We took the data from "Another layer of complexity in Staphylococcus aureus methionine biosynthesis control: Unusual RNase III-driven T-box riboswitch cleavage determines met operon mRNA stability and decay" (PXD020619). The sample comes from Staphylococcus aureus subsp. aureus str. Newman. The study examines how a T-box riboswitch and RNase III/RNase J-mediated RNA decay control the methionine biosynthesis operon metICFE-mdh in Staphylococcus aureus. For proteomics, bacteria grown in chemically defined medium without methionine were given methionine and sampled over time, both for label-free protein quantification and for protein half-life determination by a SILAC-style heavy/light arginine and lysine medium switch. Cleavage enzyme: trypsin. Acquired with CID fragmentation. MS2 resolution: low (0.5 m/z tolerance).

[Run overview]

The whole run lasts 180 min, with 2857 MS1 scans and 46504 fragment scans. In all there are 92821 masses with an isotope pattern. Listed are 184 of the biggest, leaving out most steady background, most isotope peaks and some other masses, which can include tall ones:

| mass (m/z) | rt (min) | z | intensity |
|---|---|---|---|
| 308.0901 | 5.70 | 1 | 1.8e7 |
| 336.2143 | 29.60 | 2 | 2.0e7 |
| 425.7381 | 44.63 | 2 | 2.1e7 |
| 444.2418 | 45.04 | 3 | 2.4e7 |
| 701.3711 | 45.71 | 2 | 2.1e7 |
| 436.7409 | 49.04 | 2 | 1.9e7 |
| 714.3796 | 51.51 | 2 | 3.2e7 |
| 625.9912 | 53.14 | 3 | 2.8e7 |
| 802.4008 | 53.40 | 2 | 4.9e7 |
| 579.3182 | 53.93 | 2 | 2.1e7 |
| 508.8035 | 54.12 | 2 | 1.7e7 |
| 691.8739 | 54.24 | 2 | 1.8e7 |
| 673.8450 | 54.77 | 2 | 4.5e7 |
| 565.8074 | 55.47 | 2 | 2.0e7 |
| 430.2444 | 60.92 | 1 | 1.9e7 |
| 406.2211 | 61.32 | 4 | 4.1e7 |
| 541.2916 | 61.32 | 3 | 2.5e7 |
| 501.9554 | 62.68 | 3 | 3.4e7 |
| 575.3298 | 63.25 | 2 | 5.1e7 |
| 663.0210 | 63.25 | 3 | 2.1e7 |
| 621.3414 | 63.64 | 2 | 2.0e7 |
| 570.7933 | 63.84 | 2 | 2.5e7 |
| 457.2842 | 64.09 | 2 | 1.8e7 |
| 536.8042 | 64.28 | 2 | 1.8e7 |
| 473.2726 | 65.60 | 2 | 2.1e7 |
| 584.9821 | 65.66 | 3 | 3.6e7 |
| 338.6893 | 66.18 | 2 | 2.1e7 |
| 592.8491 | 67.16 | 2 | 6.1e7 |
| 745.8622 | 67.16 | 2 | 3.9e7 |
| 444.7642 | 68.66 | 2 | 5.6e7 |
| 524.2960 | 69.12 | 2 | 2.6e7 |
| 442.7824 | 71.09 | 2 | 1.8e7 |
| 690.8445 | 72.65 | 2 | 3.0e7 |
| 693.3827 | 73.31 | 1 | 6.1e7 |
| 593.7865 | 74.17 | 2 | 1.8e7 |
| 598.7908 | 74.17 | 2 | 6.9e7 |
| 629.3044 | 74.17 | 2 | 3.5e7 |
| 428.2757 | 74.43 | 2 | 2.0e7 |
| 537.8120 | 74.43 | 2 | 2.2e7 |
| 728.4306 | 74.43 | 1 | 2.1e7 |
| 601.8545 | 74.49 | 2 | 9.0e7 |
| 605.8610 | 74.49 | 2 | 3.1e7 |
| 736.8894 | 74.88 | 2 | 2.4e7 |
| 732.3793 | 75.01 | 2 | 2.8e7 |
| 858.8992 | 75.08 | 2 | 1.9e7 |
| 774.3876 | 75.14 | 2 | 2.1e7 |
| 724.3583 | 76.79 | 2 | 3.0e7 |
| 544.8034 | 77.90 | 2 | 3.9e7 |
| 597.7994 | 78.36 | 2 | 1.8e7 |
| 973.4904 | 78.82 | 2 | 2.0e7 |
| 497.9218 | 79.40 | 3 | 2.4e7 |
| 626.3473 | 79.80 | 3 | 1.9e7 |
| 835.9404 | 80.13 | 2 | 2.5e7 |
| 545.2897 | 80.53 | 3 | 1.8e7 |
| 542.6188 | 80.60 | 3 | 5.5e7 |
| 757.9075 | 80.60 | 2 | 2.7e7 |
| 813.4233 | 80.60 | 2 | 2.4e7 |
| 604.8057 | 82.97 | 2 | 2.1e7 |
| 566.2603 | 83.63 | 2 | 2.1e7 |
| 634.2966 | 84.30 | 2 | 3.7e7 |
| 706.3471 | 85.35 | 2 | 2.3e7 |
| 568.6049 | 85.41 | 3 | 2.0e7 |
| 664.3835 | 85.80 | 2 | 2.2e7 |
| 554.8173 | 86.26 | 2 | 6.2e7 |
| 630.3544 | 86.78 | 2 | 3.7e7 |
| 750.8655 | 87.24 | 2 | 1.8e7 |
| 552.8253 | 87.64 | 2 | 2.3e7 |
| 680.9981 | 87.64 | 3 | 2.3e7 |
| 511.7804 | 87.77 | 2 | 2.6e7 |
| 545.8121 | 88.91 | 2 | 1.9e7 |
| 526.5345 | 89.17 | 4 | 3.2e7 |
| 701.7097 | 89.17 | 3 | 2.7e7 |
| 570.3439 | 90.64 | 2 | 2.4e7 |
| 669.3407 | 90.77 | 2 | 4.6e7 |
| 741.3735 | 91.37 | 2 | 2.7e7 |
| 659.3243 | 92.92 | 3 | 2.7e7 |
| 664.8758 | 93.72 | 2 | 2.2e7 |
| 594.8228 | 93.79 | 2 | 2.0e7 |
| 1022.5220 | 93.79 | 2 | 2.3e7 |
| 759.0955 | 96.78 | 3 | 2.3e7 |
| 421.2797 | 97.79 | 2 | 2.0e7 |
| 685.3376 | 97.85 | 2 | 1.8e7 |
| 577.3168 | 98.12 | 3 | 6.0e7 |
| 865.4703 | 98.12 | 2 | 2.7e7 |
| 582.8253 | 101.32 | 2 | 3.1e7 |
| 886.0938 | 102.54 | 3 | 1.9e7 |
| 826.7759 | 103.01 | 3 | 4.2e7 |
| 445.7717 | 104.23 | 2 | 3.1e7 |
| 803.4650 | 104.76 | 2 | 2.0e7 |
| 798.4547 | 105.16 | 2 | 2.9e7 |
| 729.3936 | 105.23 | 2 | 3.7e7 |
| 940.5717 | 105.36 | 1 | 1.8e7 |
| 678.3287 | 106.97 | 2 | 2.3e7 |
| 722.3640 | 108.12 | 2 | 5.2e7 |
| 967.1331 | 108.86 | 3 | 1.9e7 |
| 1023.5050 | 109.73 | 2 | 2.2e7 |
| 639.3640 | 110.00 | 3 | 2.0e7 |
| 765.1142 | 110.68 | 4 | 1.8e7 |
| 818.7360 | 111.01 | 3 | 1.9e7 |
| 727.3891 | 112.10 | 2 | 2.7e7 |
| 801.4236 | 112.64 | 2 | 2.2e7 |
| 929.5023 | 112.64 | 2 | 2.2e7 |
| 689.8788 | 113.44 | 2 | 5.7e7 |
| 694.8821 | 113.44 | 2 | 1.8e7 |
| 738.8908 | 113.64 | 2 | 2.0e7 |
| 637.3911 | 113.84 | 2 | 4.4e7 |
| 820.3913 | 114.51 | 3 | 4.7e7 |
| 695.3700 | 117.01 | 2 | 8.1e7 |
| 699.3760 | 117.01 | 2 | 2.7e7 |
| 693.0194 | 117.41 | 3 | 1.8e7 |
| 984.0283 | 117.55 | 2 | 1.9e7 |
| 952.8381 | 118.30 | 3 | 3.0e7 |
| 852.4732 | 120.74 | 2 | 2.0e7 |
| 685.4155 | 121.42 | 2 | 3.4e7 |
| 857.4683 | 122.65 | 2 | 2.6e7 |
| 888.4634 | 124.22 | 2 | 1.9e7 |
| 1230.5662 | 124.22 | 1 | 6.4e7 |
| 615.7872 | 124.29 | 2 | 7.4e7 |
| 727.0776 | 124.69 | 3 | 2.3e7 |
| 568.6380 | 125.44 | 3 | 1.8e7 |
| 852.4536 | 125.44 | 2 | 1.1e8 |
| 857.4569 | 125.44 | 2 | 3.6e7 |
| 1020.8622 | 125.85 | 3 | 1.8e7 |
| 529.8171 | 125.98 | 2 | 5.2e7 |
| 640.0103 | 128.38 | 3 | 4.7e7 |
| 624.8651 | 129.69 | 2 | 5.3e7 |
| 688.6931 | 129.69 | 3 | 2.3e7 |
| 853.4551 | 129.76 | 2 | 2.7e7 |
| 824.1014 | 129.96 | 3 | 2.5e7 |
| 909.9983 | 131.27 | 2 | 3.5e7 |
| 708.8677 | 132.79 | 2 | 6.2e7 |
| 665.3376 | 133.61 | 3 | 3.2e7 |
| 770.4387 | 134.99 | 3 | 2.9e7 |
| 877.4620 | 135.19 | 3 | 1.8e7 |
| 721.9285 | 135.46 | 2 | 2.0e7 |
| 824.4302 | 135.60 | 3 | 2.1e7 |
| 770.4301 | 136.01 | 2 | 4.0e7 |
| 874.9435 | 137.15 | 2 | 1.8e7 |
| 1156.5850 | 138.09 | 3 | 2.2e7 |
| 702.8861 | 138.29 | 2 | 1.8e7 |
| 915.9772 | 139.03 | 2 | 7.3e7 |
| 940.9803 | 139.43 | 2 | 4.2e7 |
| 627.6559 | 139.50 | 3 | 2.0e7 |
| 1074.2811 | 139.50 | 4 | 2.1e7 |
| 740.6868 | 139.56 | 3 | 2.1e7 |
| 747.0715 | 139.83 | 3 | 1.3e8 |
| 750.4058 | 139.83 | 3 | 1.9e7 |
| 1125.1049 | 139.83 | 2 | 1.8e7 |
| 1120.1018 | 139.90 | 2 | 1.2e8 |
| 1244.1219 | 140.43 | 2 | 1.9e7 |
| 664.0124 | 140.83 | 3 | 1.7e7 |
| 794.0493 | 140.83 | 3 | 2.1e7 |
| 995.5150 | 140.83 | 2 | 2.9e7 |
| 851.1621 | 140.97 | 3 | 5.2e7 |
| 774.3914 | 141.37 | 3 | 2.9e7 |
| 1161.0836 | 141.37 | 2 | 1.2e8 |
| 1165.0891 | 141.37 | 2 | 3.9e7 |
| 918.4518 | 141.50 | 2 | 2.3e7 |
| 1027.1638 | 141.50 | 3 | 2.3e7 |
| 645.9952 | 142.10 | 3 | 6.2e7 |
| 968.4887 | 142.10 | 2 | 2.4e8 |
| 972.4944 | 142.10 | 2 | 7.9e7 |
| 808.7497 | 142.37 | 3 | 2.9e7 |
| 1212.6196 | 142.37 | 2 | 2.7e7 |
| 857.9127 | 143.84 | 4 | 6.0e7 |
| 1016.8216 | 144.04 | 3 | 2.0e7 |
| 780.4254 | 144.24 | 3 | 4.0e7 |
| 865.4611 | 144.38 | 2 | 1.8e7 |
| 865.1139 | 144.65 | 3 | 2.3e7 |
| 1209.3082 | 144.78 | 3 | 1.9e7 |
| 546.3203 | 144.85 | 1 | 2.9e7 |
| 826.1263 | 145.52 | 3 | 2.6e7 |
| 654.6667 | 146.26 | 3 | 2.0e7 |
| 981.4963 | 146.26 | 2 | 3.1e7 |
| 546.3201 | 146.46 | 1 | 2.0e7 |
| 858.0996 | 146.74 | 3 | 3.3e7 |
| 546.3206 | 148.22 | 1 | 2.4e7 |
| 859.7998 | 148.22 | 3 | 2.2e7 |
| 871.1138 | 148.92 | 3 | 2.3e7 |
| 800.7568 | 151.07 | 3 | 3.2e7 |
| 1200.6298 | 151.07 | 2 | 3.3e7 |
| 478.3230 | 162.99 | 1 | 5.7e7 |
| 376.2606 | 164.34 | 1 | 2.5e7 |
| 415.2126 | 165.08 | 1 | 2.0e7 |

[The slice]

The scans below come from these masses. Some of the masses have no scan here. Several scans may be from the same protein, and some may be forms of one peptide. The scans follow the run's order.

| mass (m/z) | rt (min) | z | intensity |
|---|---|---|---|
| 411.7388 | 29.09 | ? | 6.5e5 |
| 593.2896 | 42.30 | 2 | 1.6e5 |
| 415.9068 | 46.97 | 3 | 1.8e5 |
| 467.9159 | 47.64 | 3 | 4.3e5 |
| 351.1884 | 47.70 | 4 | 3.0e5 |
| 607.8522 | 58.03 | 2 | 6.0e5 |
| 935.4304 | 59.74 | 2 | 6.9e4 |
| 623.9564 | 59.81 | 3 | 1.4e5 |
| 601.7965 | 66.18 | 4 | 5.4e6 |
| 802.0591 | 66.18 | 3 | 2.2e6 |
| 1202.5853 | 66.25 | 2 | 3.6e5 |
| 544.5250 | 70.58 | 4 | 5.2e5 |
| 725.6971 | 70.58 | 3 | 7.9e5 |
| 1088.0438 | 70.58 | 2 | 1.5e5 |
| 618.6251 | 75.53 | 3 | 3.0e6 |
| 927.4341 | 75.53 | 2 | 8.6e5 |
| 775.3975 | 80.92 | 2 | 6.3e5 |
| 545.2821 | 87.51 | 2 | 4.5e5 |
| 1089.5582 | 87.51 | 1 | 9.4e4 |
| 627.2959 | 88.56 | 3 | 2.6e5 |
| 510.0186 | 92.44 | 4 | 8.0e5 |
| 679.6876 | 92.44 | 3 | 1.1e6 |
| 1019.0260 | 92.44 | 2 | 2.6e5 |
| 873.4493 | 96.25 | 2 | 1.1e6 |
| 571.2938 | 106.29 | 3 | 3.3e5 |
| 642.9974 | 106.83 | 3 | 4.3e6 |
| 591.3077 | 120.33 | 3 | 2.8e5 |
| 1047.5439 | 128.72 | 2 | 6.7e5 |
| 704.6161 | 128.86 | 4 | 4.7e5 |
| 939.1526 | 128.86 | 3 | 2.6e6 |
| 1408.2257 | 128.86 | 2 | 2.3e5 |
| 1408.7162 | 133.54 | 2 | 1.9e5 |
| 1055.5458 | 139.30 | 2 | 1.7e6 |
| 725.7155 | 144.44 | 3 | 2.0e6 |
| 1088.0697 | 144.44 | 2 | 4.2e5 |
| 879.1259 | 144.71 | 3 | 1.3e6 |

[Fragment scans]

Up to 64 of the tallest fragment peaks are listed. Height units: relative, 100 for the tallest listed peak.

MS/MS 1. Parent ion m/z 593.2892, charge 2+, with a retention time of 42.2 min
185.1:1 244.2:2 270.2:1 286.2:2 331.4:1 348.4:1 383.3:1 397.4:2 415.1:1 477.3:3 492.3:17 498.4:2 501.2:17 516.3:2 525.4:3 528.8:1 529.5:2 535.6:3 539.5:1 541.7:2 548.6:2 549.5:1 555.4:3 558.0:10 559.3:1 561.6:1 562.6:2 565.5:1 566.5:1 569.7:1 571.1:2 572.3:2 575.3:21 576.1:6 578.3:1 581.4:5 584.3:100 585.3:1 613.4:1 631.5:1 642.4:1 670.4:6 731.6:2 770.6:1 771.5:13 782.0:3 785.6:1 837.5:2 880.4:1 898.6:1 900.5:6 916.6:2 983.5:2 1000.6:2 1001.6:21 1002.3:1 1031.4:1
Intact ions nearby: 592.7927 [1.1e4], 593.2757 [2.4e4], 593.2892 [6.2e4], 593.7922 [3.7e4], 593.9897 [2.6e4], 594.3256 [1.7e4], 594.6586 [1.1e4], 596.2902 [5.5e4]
Peptide call: ALTETDGDIDK(+8.01) (0.99)
Fragment assignments: y9-H2O^2 (492.3), y9^2 (501.2), y5 (555.4), y10^2 (558.0), prec-H2O^2 (584.3), y7 (771.5), y8 (900.5), y9 (1001.6)

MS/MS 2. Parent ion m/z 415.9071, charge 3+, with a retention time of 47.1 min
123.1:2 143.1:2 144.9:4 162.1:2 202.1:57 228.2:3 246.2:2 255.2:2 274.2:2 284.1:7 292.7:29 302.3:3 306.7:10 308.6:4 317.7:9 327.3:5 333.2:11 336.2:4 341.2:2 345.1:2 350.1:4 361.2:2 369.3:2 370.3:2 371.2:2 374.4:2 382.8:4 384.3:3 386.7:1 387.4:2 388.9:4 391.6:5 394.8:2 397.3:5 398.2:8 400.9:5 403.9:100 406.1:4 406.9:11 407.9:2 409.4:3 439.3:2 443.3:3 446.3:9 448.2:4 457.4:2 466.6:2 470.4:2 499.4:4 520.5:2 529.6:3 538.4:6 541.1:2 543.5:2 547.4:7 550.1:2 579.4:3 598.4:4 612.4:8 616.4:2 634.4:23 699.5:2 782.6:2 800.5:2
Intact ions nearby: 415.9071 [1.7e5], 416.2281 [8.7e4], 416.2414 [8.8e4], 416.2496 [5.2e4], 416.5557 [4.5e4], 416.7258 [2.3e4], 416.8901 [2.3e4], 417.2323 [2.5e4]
Peptide call: (+57.02)-IKEAISTIGEK (0.80)
Fragment assignments: y5^2 (274.2), b5^2 (306.7), y6^2 (317.7), y3 (333.2), y4 (446.3), b8^2 (457.4), b4 (499.4), y10^2 (538.4), y5 (547.4), b5 (612.4), y6 (634.4), b6 (699.5)

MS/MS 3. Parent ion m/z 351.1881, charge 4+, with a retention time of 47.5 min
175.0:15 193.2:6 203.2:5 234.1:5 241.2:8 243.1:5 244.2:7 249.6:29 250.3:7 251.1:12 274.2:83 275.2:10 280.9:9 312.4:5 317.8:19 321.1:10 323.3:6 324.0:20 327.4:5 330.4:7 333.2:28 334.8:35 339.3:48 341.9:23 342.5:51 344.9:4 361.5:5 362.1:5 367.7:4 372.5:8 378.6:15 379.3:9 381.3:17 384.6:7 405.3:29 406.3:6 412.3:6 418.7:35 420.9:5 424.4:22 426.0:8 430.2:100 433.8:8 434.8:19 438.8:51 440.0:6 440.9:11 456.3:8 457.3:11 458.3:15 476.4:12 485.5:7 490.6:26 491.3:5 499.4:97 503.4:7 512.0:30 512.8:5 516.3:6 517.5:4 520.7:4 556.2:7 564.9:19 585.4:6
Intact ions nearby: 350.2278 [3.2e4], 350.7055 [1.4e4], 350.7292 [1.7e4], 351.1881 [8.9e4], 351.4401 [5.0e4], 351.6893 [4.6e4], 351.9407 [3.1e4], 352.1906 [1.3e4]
Peptide call: LHQFDKVEMVR (0.99)
Fragment assignments: y1 (175.0), b2 (251.1), y2 (274.2), b5^2 (321.1), b3 (379.3), y6^2 (381.3), y3 (405.3), y3 isotope (406.3), b7^2 (434.8), y7^2 (438.8), b8^2 (499.4), b9^2 (564.9)

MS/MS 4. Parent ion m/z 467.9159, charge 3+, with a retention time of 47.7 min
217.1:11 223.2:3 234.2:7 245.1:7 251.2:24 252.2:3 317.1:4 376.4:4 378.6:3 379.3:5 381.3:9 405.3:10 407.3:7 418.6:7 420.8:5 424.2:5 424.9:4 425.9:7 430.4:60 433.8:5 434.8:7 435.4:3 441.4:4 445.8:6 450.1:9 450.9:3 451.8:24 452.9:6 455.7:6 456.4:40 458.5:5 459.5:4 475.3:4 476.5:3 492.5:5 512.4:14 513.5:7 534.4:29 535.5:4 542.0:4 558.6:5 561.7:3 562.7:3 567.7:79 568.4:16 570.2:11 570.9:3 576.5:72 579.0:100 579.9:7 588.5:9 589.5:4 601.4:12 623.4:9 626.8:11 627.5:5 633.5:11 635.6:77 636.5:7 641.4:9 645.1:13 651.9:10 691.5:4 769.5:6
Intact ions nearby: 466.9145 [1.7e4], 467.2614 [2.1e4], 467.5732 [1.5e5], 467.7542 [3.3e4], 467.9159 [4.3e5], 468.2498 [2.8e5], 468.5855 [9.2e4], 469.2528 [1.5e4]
Same neutral mass as scan 3, in a different charge state and at about the same time. Recurring here: that scan's b2, b3, b7^2, y3 and y6^2.
Peptide call: LHQFDKVEMVR (0.99)
Fragment assignments: b2 (251.2), b3 (379.3), y6^2 (381.3), y3 (405.3), b7^2 (434.8), y8^2 (512.4), y4 (534.4), y4 isotope (535.5), y9^2 (576.5), b5-H2O (623.4), y5 (633.5), b5 (641.4), y10^2 (645.1), b6 (769.5)

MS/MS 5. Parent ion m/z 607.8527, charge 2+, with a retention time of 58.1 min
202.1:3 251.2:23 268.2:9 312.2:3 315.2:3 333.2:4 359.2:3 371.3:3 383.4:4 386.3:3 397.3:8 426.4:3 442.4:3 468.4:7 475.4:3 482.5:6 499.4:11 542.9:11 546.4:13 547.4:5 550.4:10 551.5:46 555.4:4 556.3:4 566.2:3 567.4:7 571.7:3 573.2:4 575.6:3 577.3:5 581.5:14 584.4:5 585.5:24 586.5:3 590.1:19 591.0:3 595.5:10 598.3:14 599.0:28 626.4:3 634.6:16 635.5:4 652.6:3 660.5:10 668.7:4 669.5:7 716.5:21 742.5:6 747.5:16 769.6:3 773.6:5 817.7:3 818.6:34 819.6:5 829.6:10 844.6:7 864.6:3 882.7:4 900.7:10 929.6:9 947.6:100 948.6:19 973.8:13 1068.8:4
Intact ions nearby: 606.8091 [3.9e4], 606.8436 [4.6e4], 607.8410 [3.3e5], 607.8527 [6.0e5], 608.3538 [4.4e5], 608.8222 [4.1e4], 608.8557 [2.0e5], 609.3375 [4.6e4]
Peptide call: (+26.02)-IKEAISTIGEK (0.30)
Fragment assignments: b2-NH3 (251.2), y3-H2O (315.2), y3 (333.2), b3 (397.3), b4 (468.4), b5 (581.5), prec-H2O^2 (599.0), y6 (634.6), y6 isotope (635.5), b6 (668.7), y7 (747.5), b7 (769.6), y8 (818.6), y8 isotope (819.6), b8-H2O (864.6), b8 (882.7), y9-H2O (929.6), y9 (947.6), y9 isotope (948.6), b10 (1068.8)

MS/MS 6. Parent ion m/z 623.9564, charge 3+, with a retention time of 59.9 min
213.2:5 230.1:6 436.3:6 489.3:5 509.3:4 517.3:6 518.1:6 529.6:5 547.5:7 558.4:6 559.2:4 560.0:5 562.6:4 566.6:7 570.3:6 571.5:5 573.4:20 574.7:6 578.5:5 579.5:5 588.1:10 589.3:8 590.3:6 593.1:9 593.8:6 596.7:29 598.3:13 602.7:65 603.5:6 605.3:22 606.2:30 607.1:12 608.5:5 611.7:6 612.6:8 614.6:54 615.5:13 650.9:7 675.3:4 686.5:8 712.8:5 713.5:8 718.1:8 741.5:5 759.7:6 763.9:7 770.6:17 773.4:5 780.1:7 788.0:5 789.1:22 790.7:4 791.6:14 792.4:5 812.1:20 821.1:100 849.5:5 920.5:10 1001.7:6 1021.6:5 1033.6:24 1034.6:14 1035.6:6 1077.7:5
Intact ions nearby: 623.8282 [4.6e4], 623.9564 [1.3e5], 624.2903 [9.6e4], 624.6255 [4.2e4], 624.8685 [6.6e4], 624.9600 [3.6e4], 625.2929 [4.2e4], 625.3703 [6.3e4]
Peptide call: TKTDNDAFGAYLHM(+15.99)GGR (0.99)
Fragment assignments: b2-NH3 (213.2), b2 (230.1), y4 (436.3), y9^2 (489.3), y5 (573.4), b11^2 (593.1), y11^2 (598.3), y6 (686.5), b13^2 (718.1), y14^2 (770.6), b14^2 (791.6), y15-H2O^2 (812.1), y15^2 (821.1), y7 (849.5), y8 (920.5), b10 (1021.6)

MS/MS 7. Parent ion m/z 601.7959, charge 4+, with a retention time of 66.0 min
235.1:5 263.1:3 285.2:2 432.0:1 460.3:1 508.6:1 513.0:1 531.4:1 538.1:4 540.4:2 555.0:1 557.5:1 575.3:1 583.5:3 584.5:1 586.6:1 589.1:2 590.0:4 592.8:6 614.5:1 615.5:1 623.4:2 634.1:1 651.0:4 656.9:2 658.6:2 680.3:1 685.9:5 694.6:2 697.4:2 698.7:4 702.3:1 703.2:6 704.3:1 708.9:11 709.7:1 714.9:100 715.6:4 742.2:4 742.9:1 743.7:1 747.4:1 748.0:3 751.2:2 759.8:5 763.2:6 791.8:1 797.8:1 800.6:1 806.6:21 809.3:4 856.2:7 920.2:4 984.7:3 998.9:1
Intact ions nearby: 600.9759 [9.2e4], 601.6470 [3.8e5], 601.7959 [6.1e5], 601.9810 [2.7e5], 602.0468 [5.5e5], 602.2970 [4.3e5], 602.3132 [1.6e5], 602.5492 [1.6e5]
Peptide call: YVSSEQVSEEEINHEREVLK (0.99)
Fragment assignments: a2 (235.1), b2 (263.1), y17^3 (685.9), y11^2 (698.7), y18-H2O^3 (708.9), y18^3 (714.9), y12^2 (763.2), y13^2 (806.6), y14^2 (856.2), y15^2 (920.2), y16^2 (984.7)

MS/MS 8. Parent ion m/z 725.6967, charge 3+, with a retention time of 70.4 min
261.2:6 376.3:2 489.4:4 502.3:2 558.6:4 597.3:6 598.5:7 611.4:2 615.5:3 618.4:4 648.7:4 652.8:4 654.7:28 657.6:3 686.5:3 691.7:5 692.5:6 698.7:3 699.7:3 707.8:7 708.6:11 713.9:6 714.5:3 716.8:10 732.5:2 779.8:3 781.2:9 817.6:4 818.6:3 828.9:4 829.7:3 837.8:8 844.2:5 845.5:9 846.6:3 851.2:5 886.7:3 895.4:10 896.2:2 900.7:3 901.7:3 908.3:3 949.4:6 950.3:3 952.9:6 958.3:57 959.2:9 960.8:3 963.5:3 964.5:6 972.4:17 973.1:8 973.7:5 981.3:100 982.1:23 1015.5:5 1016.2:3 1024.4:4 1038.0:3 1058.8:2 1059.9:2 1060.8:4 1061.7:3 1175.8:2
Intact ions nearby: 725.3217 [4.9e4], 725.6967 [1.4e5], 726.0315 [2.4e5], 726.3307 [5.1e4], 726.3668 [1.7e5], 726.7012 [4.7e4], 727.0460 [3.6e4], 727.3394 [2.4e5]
Peptide call: TLGDDIKEKDSQLNEIDNK (0.99)
Fragment assignments: y2 (261.2), y3 (376.3), y4 (489.4), b5 (502.3), b6 (615.5), y5 (618.4), y17^3 (654.7), y12^2 (716.8), y6 (732.5), y13^2 (781.2), y14^2 (837.8), y7 (845.5), y7 isotope (846.6), y15^2 (895.4), b16^2 (900.7), b17^2 (958.3), y17^2 (981.3)

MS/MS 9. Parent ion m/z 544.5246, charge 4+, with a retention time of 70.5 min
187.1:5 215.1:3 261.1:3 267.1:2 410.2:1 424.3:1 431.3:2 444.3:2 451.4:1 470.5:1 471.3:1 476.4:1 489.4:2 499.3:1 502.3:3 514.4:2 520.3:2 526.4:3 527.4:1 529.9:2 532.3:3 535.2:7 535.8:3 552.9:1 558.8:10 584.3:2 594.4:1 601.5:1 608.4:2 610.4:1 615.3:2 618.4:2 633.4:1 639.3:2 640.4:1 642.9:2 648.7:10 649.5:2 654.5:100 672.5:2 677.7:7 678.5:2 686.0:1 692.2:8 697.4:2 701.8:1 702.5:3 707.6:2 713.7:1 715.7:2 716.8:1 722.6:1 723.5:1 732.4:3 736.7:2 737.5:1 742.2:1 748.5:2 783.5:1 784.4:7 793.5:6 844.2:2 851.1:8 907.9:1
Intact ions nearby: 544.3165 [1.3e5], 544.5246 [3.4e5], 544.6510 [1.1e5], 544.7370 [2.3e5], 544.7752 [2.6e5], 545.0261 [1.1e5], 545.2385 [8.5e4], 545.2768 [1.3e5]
Same neutral mass as scan 8, in a different charge state and at about the same time. The peaks in common include that scan's b5, y2, y4, y6 and y17^3.
Peptide call: TLGDDIKEKDSQLNEIDNK (0.99)
Fragment assignments: b2 (215.1), y2 (261.1), y4 (489.4), b5 (502.3), y14^3 or b10^2 (558.8), y17-H2O^3 (648.7), y17^3 (654.5), y18^3 (692.2), y6 (732.4), b15^2 (844.2)

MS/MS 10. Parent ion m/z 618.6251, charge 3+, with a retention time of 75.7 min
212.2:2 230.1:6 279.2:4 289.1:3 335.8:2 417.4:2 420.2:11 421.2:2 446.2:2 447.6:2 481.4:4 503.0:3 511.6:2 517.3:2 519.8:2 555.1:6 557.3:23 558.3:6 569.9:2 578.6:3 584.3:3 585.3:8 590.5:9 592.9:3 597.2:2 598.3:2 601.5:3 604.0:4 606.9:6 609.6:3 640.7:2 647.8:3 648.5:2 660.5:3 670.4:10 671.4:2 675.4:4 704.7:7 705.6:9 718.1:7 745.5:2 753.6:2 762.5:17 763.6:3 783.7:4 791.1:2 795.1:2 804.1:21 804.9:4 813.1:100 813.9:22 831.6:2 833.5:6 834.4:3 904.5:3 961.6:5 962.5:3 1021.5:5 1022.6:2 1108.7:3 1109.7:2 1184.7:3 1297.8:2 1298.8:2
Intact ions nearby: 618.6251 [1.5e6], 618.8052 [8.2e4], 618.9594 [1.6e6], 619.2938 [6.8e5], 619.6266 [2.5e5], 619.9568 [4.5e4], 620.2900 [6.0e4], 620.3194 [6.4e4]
Against scan 6, the neutral mass is about 15.99 Da lighter. Recurring here: that scan's b2, b10, b11^2 and b13^2. Moved by the same mass, divided by the ion's charge: that scan's b14^2 to 783.7, y4 to 420.2, y5 to 557.3, y6 to 670.4, y7 to 833.5.
Peptide call: TKTDNDAFGAYLHMGGR (0.99)
Fragment assignments: b2 (230.1), y5^2 (279.2), y3 (289.1), y6^2 (335.8), y7^2 (417.4), y4 (420.2), y4 isotope (421.2), b4 (446.2), y9^2 (481.4), y5 (557.3), y5 isotope (558.3), y11^2 (590.5), b11^2 (592.9), y12^2 (647.8), y6 (670.4), y6 isotope (671.4), b6 (675.4), b13^2 (718.1), y14^2 (762.5), b14^2 (783.7), y15-H2O^2 (804.1), y15^2 (813.1), y7 (833.5), y7 isotope (834.4), y8 (904.5), y9 (961.6), y9 isotope (962.5), b10 (1021.5), b10 isotope (1022.6), y10 (1108.7), y10 isotope (1109.7), b11 (1184.7)

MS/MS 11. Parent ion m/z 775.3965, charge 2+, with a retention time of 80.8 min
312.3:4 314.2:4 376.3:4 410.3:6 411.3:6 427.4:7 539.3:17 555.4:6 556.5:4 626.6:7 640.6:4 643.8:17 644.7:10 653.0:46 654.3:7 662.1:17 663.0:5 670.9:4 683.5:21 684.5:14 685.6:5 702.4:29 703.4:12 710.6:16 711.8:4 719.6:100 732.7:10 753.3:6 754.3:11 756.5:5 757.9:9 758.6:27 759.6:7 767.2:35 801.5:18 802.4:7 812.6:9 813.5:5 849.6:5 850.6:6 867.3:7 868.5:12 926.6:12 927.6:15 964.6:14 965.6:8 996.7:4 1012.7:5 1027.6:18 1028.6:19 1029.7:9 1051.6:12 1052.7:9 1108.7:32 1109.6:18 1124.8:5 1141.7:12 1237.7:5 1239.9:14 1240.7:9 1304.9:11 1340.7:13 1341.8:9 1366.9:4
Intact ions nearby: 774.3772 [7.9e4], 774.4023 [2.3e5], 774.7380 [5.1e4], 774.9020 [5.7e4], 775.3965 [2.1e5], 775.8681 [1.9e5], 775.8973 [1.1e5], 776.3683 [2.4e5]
Peptide call: FVYLTNEGAQLER(+10.01) (0.90)
Fragment assignments: y2 (314.2), y3 (427.4), y4 (555.4), y5 (626.6), y6 (683.5), y7 (812.6), y7 isotope (813.5), b7-H2O (849.6), b7-NH3 (850.6), b7 (867.3), y8 (926.6), y9 (1027.6)

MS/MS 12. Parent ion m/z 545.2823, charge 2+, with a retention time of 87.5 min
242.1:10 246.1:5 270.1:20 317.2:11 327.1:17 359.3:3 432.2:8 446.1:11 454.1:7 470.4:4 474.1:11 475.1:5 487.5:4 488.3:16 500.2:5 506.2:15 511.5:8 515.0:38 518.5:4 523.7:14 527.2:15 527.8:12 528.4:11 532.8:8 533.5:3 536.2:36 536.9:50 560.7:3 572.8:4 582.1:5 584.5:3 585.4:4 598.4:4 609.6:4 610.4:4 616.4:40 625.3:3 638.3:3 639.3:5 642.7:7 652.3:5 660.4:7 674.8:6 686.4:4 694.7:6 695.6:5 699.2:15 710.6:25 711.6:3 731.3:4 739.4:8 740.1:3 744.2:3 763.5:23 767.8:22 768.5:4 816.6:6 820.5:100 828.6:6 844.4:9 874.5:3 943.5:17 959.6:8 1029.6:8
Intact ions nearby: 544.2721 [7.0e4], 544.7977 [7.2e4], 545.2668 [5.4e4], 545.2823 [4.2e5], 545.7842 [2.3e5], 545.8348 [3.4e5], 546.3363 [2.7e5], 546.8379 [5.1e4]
Peptide call: (+26.02)-NEGFQELVK (0.90)
Fragment assignments: a2 (242.1), y2 (246.1), b2 (270.1), b3 (327.1), y3 (359.3), b4 (474.1), b4 isotope (475.1), y4 (488.3), prec-H2O^2 (536.2), y5-H2O (598.4), y5 (616.4), b6 (731.3), y6 (763.5), y7 (820.5), b7 (844.4), b8 (943.5)

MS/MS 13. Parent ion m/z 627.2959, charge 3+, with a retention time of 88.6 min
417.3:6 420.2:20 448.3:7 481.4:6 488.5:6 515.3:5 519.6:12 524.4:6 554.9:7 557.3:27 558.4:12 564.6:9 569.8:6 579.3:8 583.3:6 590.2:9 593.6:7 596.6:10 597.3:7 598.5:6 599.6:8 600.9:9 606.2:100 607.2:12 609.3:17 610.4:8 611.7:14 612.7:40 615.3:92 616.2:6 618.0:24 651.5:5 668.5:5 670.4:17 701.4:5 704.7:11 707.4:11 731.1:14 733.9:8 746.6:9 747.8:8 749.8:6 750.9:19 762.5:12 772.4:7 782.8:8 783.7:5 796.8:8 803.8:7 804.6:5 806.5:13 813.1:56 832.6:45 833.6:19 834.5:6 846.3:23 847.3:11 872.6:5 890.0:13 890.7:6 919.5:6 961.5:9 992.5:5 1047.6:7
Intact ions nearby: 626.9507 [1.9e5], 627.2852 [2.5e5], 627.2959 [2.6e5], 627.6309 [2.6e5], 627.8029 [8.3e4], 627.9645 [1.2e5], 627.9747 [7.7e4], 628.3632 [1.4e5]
Compared with scan 10, the neutral mass is about 26.01 Da heavier. Recurring here: that scan's y4, y5, y6, y9, y9^2, y14^2 and y15^2. Moved by the same mass, divided by the ion's charge: that scan's b6 to 701.4, b10 to 1047.6, b11^2 to 606.2, b13^2 to 731.1.
Peptide call: (+26.02)-TKTDNDAFGAYLHMGGR (0.70)
Fragment assignments: y4 (420.2), y9^2 (481.4), b10^2 (524.4), y10^2 (554.9), y5 (557.3), y5 isotope (558.4), b11^2 (606.2), y6 (670.4), b6 (701.4), y13^2 (704.7), b13^2 (731.1), y14^2 (762.5), b7 (772.4), y15^2 (813.1), b8 (919.5), y9 (961.5), b10 (1047.6)

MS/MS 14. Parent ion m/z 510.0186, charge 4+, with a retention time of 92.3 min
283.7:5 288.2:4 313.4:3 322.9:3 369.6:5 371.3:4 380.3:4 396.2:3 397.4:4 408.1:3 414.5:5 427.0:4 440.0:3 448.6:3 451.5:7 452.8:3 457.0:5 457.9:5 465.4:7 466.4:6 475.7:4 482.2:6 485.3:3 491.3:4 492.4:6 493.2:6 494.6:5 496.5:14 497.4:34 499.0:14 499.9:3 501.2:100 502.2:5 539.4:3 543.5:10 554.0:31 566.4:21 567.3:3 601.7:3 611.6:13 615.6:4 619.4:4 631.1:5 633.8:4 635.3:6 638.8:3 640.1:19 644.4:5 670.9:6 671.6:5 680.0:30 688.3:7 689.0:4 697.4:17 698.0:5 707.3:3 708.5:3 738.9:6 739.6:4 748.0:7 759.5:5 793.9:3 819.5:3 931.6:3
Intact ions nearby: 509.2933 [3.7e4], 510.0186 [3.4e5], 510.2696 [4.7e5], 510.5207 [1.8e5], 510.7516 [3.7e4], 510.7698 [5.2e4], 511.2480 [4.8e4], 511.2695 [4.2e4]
Peptide call: KALTETDGDIDKAIDYLR (0.99)
Fragment assignments: b3 (313.4), b4 (414.5), y3 (451.5), y8^2 (497.4), y13^3 (499.0), b5 (543.5), y9^2 (554.0), y4 (566.4), y4 isotope (567.3), y10^2 (611.6), y11^2 (640.1), b13^2 (680.0), y12^2 (697.4), b7 (759.5), b9 (931.6)

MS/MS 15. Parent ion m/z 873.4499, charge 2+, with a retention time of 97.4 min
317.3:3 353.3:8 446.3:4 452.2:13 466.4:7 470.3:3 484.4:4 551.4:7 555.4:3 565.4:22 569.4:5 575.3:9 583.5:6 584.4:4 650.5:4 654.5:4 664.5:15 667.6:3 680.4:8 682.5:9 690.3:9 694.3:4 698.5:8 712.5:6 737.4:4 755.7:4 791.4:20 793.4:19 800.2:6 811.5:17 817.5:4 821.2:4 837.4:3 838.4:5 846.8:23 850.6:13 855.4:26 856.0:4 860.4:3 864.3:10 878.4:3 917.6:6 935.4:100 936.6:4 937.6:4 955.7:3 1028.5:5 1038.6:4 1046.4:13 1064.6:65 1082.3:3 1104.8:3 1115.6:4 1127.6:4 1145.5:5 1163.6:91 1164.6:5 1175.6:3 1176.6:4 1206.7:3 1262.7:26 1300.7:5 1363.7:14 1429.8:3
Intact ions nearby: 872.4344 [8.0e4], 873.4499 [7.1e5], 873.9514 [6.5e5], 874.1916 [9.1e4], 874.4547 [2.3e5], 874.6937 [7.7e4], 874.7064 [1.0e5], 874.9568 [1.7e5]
Peptide call: IGVLTVVEGSTDEEAAR (0.99)
Fragment assignments: y3 (317.3), y4 (446.3), b5-H2O (466.4), b5 (484.4), a6 (555.4), b6-H2O (565.4), y5 (575.3), b6 (583.5), a7 (654.5), b7-H2O (664.5), b7 (682.5), y6 (690.3), y7 (791.4), b8-H2O (793.4), b8 (811.5), b9-H2O (850.6), y8-H2O (860.4), prec-H2O^2 (864.3), y8 (878.4), y9 (935.4), y9 isotope (936.6), b10 (955.7), b11-H2O (1038.6), y10-H2O (1046.4), y10 (1064.6), y11-H2O (1145.5), y11 (1163.6), y11 isotope (1164.6), y12 (1262.7), b13 (1300.7), y13 (1363.7), b14 (1429.8)

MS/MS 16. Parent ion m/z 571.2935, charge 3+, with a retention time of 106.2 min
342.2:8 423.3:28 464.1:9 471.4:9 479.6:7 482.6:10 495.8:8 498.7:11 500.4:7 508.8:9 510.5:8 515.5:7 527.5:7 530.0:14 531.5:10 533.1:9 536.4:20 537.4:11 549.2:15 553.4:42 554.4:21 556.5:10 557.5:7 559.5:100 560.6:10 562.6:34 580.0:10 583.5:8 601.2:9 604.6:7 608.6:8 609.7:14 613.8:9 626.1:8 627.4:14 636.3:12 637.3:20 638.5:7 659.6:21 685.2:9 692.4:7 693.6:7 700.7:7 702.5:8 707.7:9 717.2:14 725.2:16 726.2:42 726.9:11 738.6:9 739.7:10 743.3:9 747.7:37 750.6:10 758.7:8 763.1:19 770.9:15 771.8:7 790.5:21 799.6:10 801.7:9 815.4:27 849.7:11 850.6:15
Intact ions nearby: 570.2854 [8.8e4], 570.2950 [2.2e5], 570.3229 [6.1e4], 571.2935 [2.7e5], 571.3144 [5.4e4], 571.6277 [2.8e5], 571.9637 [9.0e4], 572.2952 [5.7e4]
Peptide call: AETVEALMETTLPNGK(+8.01) (0.45)
Fragment assignments: y4 or b8^2 (423.3), y5 (536.4), y10^2 (556.5), b6 (601.2), y6 (637.3)

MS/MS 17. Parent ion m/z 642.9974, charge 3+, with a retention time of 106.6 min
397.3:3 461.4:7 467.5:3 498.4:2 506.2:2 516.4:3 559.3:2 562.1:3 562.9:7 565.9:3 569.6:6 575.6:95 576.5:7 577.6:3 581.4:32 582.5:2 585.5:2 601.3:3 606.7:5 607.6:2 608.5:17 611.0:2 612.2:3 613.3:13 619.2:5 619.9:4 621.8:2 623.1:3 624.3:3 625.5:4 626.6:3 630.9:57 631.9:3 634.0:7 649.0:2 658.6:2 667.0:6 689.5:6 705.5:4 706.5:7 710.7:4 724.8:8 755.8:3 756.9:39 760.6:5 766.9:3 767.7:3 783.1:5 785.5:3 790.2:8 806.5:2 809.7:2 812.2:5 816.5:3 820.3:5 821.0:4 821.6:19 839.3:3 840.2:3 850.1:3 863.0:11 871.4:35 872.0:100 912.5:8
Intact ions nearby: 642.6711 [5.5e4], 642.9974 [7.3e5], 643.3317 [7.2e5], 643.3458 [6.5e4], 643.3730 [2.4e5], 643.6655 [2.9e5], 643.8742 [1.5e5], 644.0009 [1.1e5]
Peptide call: ALTETDGDIDK(+8.01)AIDYLR(+10.01) (0.99)
Fragment assignments: y3 (461.4), b6-H2O (613.3), y5 (689.5), y13^2 (756.9), y14^2 (821.6), b16-H2O^2 or y15-H2O^2 (863.0), y15^2 or b16^2 (872.0)

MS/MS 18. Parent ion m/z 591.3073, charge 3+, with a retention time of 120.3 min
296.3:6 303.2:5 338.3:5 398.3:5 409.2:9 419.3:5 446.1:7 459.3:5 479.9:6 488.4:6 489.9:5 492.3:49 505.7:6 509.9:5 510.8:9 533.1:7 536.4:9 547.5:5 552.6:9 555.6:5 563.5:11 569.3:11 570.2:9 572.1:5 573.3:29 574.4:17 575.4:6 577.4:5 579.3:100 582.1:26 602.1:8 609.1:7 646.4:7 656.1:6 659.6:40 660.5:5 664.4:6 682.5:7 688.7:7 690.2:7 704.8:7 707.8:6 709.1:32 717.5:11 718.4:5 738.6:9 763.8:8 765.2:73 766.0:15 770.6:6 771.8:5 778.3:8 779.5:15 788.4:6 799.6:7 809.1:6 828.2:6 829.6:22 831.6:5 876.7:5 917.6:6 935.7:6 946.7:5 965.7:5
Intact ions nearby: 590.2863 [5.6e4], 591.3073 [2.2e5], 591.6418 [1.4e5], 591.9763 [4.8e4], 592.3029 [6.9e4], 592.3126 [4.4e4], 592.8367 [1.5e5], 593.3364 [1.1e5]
Peptide call: (+26.02)-IGVLTVVEGSTDEEAAR (0.85)
Fragment assignments: b3 (296.3), b4 (409.2), y4 (446.1), b5-H2O (492.3), y11-H2O^2 (573.3), y11^2 (582.1), y13^2 (682.5), y6 (690.2), b15^2 (763.8), y15-H2O^2 (779.5), y15^2 (788.4)

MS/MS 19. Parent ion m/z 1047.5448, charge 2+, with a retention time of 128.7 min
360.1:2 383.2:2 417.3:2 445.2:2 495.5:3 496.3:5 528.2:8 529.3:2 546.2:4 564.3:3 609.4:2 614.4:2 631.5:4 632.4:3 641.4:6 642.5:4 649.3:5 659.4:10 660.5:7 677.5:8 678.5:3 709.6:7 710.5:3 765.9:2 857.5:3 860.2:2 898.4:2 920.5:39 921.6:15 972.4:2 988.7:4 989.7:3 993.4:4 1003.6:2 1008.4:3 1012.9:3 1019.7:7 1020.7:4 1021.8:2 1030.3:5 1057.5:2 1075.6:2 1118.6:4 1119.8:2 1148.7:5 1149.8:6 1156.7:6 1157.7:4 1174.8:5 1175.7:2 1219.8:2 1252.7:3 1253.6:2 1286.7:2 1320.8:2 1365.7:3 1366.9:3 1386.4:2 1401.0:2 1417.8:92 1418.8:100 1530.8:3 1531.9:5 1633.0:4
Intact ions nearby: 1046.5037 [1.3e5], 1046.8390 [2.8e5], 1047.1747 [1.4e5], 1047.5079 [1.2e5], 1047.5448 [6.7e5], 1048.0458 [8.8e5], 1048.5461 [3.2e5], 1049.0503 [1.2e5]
Peptide call: EGLYTIPTAEVPLTNFYR(+10.01) (0.99)
Fragment assignments: y3 (495.5), b5 (564.3), y4 (609.4), b6-H2O (659.4), b6 (677.5), b6 isotope (678.5), y12^2 (709.6), y5 (710.5), b8-H2O (857.5), y7 (920.5), y7 isotope (921.6), y8 (1019.7), y8 isotope (1020.7), b10 (1075.6), y9 (1148.7), b11-H2O (1156.7), b11-H2O isotope (1157.7), b11 (1174.8), b11 isotope (1175.7), y10 (1219.8), y11 (1320.8), y12 (1417.8), y12 isotope (1418.8), y13 (1530.8)

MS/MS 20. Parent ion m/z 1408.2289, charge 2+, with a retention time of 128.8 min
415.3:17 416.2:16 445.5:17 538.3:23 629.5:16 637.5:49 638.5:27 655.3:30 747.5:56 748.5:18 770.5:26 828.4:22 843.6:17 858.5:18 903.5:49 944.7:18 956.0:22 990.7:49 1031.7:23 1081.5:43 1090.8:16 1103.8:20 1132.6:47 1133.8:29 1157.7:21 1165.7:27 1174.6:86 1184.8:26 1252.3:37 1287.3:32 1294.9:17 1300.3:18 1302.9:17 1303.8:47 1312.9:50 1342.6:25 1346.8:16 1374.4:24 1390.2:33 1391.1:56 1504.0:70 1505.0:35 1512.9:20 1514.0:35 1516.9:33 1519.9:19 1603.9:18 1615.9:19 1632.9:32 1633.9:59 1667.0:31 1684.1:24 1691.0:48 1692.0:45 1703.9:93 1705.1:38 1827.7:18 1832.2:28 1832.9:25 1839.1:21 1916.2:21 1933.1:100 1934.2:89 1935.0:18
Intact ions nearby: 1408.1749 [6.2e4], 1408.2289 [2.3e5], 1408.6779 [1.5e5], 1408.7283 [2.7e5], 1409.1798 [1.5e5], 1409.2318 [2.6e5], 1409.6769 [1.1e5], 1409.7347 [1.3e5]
Peptide call: EIANQVLDTKAETVEALMETTLPNGK (0.99)
Fragment assignments: y4 (415.3), b5-H2O (538.3), y6 (629.5), b6-H2O (637.5), b6 (655.3), y16-H2O^2 (843.6), y9 (990.7), y20^2 (1081.5), y10 (1103.8), y11-NH3 (1157.7), b11-H2O (1165.7), y11 (1174.6), y24^2 (1287.3), b12-H2O (1294.9), y12 (1303.8), b12 (1312.9), y14 (1504.0), y14 isotope (1505.0), b14 (1512.9), y15-NH3 (1615.9), y15 (1632.9), y16 (1703.9), y17 (1832.2), y18-NH3 (1916.2), y18 (1933.1), y18 isotope (1934.2)

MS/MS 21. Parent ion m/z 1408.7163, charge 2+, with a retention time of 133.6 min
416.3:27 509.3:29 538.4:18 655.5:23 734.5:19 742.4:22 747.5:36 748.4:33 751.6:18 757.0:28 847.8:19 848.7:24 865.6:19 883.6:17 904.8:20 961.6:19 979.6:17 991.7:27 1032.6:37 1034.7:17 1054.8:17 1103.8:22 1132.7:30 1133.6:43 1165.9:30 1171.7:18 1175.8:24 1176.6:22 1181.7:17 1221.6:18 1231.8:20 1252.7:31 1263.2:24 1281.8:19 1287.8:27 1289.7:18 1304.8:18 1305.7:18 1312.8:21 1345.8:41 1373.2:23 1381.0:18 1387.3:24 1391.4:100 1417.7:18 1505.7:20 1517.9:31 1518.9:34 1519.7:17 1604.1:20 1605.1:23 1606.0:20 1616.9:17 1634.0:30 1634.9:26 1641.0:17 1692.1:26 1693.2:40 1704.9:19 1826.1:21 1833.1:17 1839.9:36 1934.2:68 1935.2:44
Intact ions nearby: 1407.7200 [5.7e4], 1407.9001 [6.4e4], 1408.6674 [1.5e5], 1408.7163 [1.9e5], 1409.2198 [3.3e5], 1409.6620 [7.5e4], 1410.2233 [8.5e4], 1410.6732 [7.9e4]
Peptide call: EIANQVLDTKAETVEALMETTLPN(+0.98)GK (0.80)
Fragment assignments: y4 (416.3), b5-H2O (538.4), b6 (655.5), b7-NH3 (751.6), b14^2 (757.0), b8-H2O (865.6), b8 (883.6), y9 (991.7), b11-H2O (1165.9), y11 (1175.8), y11 isotope (1176.6), y12-NH3 or y24^2 (1287.8), y12 (1304.8), y12 isotope (1305.7), b12 (1312.8), y15-NH3 (1616.9), y15 (1634.0), y15 isotope (1634.9), y16 (1704.9), b17 (1826.1), y17 (1833.1), y18 (1934.2), y18 isotope (1935.2)

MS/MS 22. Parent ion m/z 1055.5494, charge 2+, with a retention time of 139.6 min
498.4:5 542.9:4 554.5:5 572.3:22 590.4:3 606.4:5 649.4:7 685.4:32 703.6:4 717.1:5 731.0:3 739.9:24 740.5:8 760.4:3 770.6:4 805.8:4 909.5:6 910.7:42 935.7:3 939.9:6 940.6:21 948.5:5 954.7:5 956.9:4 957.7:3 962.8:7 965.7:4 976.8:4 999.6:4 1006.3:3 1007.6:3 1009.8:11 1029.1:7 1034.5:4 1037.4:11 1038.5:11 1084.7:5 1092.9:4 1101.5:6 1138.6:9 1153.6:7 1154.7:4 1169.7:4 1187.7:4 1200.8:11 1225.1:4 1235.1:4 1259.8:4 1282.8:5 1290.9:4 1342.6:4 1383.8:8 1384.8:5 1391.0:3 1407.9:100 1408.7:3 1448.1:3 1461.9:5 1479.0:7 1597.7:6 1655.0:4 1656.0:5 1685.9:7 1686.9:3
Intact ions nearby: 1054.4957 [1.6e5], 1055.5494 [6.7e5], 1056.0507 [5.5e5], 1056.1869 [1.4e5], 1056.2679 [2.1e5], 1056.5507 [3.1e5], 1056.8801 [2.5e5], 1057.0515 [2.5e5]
Peptide call: (+26.02)-EGLYTIPTAEVPLTNFYR (0.35)
Fragment assignments: b5-H2O (572.3), b5 (590.4), b6-H2O (685.4), b6 (703.6), y7 (910.7), y16-H2O^2 (940.6), b9-H2O (954.7), y8 (1009.8), b10 (1101.5), y9 (1138.6), b11 (1200.8), y12 (1407.9), y12 isotope (1408.7)

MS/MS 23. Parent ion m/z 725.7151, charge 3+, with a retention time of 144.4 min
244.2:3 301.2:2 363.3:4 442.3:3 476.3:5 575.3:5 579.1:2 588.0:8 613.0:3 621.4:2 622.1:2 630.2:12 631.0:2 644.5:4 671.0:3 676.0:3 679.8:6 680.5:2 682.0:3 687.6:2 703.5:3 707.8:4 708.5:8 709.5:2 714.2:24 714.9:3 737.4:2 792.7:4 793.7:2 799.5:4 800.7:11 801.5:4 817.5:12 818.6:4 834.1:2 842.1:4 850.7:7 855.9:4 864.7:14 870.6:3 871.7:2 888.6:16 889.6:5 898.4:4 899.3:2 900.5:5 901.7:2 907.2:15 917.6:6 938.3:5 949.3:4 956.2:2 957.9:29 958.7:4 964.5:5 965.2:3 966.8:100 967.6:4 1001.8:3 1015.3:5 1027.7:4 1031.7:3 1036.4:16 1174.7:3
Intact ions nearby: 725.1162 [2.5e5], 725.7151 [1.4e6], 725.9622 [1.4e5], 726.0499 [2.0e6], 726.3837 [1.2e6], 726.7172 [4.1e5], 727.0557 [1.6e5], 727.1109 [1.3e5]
Peptide call: NEGFQELVKEIANQVLDTK (0.99)
Fragment assignments: b2 (244.2), b3 (301.2), y3 (363.3), y4 (476.3), y5 (575.3), b10^2 (588.0), y11^2 (630.2), b11^2 (644.5), y6 (703.5), y7-H2O (799.5), y14^2 (800.7), y7 (817.5), y7 isotope (818.6), y15^2 (864.7), y8-H2O (870.6), y8-H2O isotope (871.7), y8 (888.6), y8 isotope (889.6), b8-NH3 (900.5), b8-NH3 isotope (901.7), b16^2 (907.2), b8 (917.6), y16^2 (938.3), y17-H2O^2 (957.9), y17^2 (966.8), y9 (1001.8), b18^2 (1015.3), b10 (1174.7)

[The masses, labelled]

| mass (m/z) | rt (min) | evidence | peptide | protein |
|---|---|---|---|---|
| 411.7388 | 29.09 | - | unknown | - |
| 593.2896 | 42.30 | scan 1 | ALTETDGDIDK(+8.01) | tsf |
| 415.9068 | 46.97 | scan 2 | (+57.02)-IKEAISTIGEK (uncertain) | tsf, if the peptide is right |
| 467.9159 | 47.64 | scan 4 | LHQFDKVEMVR | serS |
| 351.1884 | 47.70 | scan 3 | LHQFDKVEMVR | serS |
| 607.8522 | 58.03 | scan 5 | (+26.02)-IKEAISTIGEK (only a guess) | tsf, if the peptide is right |
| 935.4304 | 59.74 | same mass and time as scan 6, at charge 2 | TKTDNDAFGAYLHM(+15.99)GGR | tsf |
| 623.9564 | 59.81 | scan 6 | TKTDNDAFGAYLHM(+15.99)GGR | tsf |
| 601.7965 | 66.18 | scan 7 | YVSSEQVSEEEINHEREVLK | tsf |
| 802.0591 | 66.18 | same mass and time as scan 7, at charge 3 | YVSSEQVSEEEINHEREVLK | tsf |
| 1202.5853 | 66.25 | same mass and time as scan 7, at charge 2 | YVSSEQVSEEEINHEREVLK | tsf |
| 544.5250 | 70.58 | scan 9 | TLGDDIKEKDSQLNEIDNK | serS |
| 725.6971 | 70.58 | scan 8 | TLGDDIKEKDSQLNEIDNK | serS |
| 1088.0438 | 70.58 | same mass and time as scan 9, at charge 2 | TLGDDIKEKDSQLNEIDNK | serS |
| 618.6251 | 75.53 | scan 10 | TKTDNDAFGAYLHMGGR | tsf |
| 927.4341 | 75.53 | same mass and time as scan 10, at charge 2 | TKTDNDAFGAYLHMGGR | tsf |
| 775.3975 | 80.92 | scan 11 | FVYLTNEGAQLER(+10.01) | serS |
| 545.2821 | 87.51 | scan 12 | (+26.02)-NEGFQELVK | tsf |
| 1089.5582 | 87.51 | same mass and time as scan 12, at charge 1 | (+26.02)-NEGFQELVK | tsf |
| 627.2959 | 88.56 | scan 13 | (+26.02)-TKTDNDAFGAYLHMGGR (uncertain) | tsf, if the peptide is right |
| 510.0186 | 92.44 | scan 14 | KALTETDGDIDKAIDYLR | tsf |
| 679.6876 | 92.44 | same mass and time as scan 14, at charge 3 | KALTETDGDIDKAIDYLR | tsf |
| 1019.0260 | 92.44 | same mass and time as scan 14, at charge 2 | KALTETDGDIDKAIDYLR | tsf |
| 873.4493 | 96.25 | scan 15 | IGVLTVVEGSTDEEAAR | tsf |
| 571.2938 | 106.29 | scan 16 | AETVEALMETTLPNGK(+8.01) (only a guess) | tsf, if the peptide is right |
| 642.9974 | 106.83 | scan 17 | ALTETDGDIDK(+8.01)AIDYLR(+10.01) | tsf |
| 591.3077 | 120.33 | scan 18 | (+26.02)-IGVLTVVEGSTDEEAAR | tsf |
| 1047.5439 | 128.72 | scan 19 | EGLYTIPTAEVPLTNFYR(+10.01) | serS |
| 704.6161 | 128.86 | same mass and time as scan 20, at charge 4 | EIANQVLDTKAETVEALMETTLPNGK | tsf |
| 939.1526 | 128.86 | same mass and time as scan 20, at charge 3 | EIANQVLDTKAETVEALMETTLPNGK | tsf |
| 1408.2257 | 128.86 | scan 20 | EIANQVLDTKAETVEALMETTLPNGK | tsf |
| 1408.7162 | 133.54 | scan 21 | EIANQVLDTKAETVEALMETTLPN(+0.98)GK (uncertain) | tsf, if the peptide is right |
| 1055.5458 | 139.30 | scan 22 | (+26.02)-EGLYTIPTAEVPLTNFYR (only a guess) | serS, if the peptide is right |
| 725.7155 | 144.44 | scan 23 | NEGFQELVKEIANQVLDTK | tsf |
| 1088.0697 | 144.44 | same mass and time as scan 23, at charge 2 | NEGFQELVKEIANQVLDTK | tsf |
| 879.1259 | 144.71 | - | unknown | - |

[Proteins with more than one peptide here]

- Scans 1, 6, 7, 10, 12, 14, 15, 17, 18, 20 and 23: 9 peptides of Elongation factor Ts (tsf, P64054). These scans cover residues 25-42, 86-120, 146-179 and 192-211 of its 293 residues. Scans 2, 5, 13, 16 and 21 may belong here too.
- Scans 3, 4, 8, 9, 11 and 19: 4 peptides of Serine--tRNA ligase (serS, A6QD48). These scans cover residues 78-96, 163-175, 224-241 and 278-288 of its 428 residues. Scan 22 may belong here too.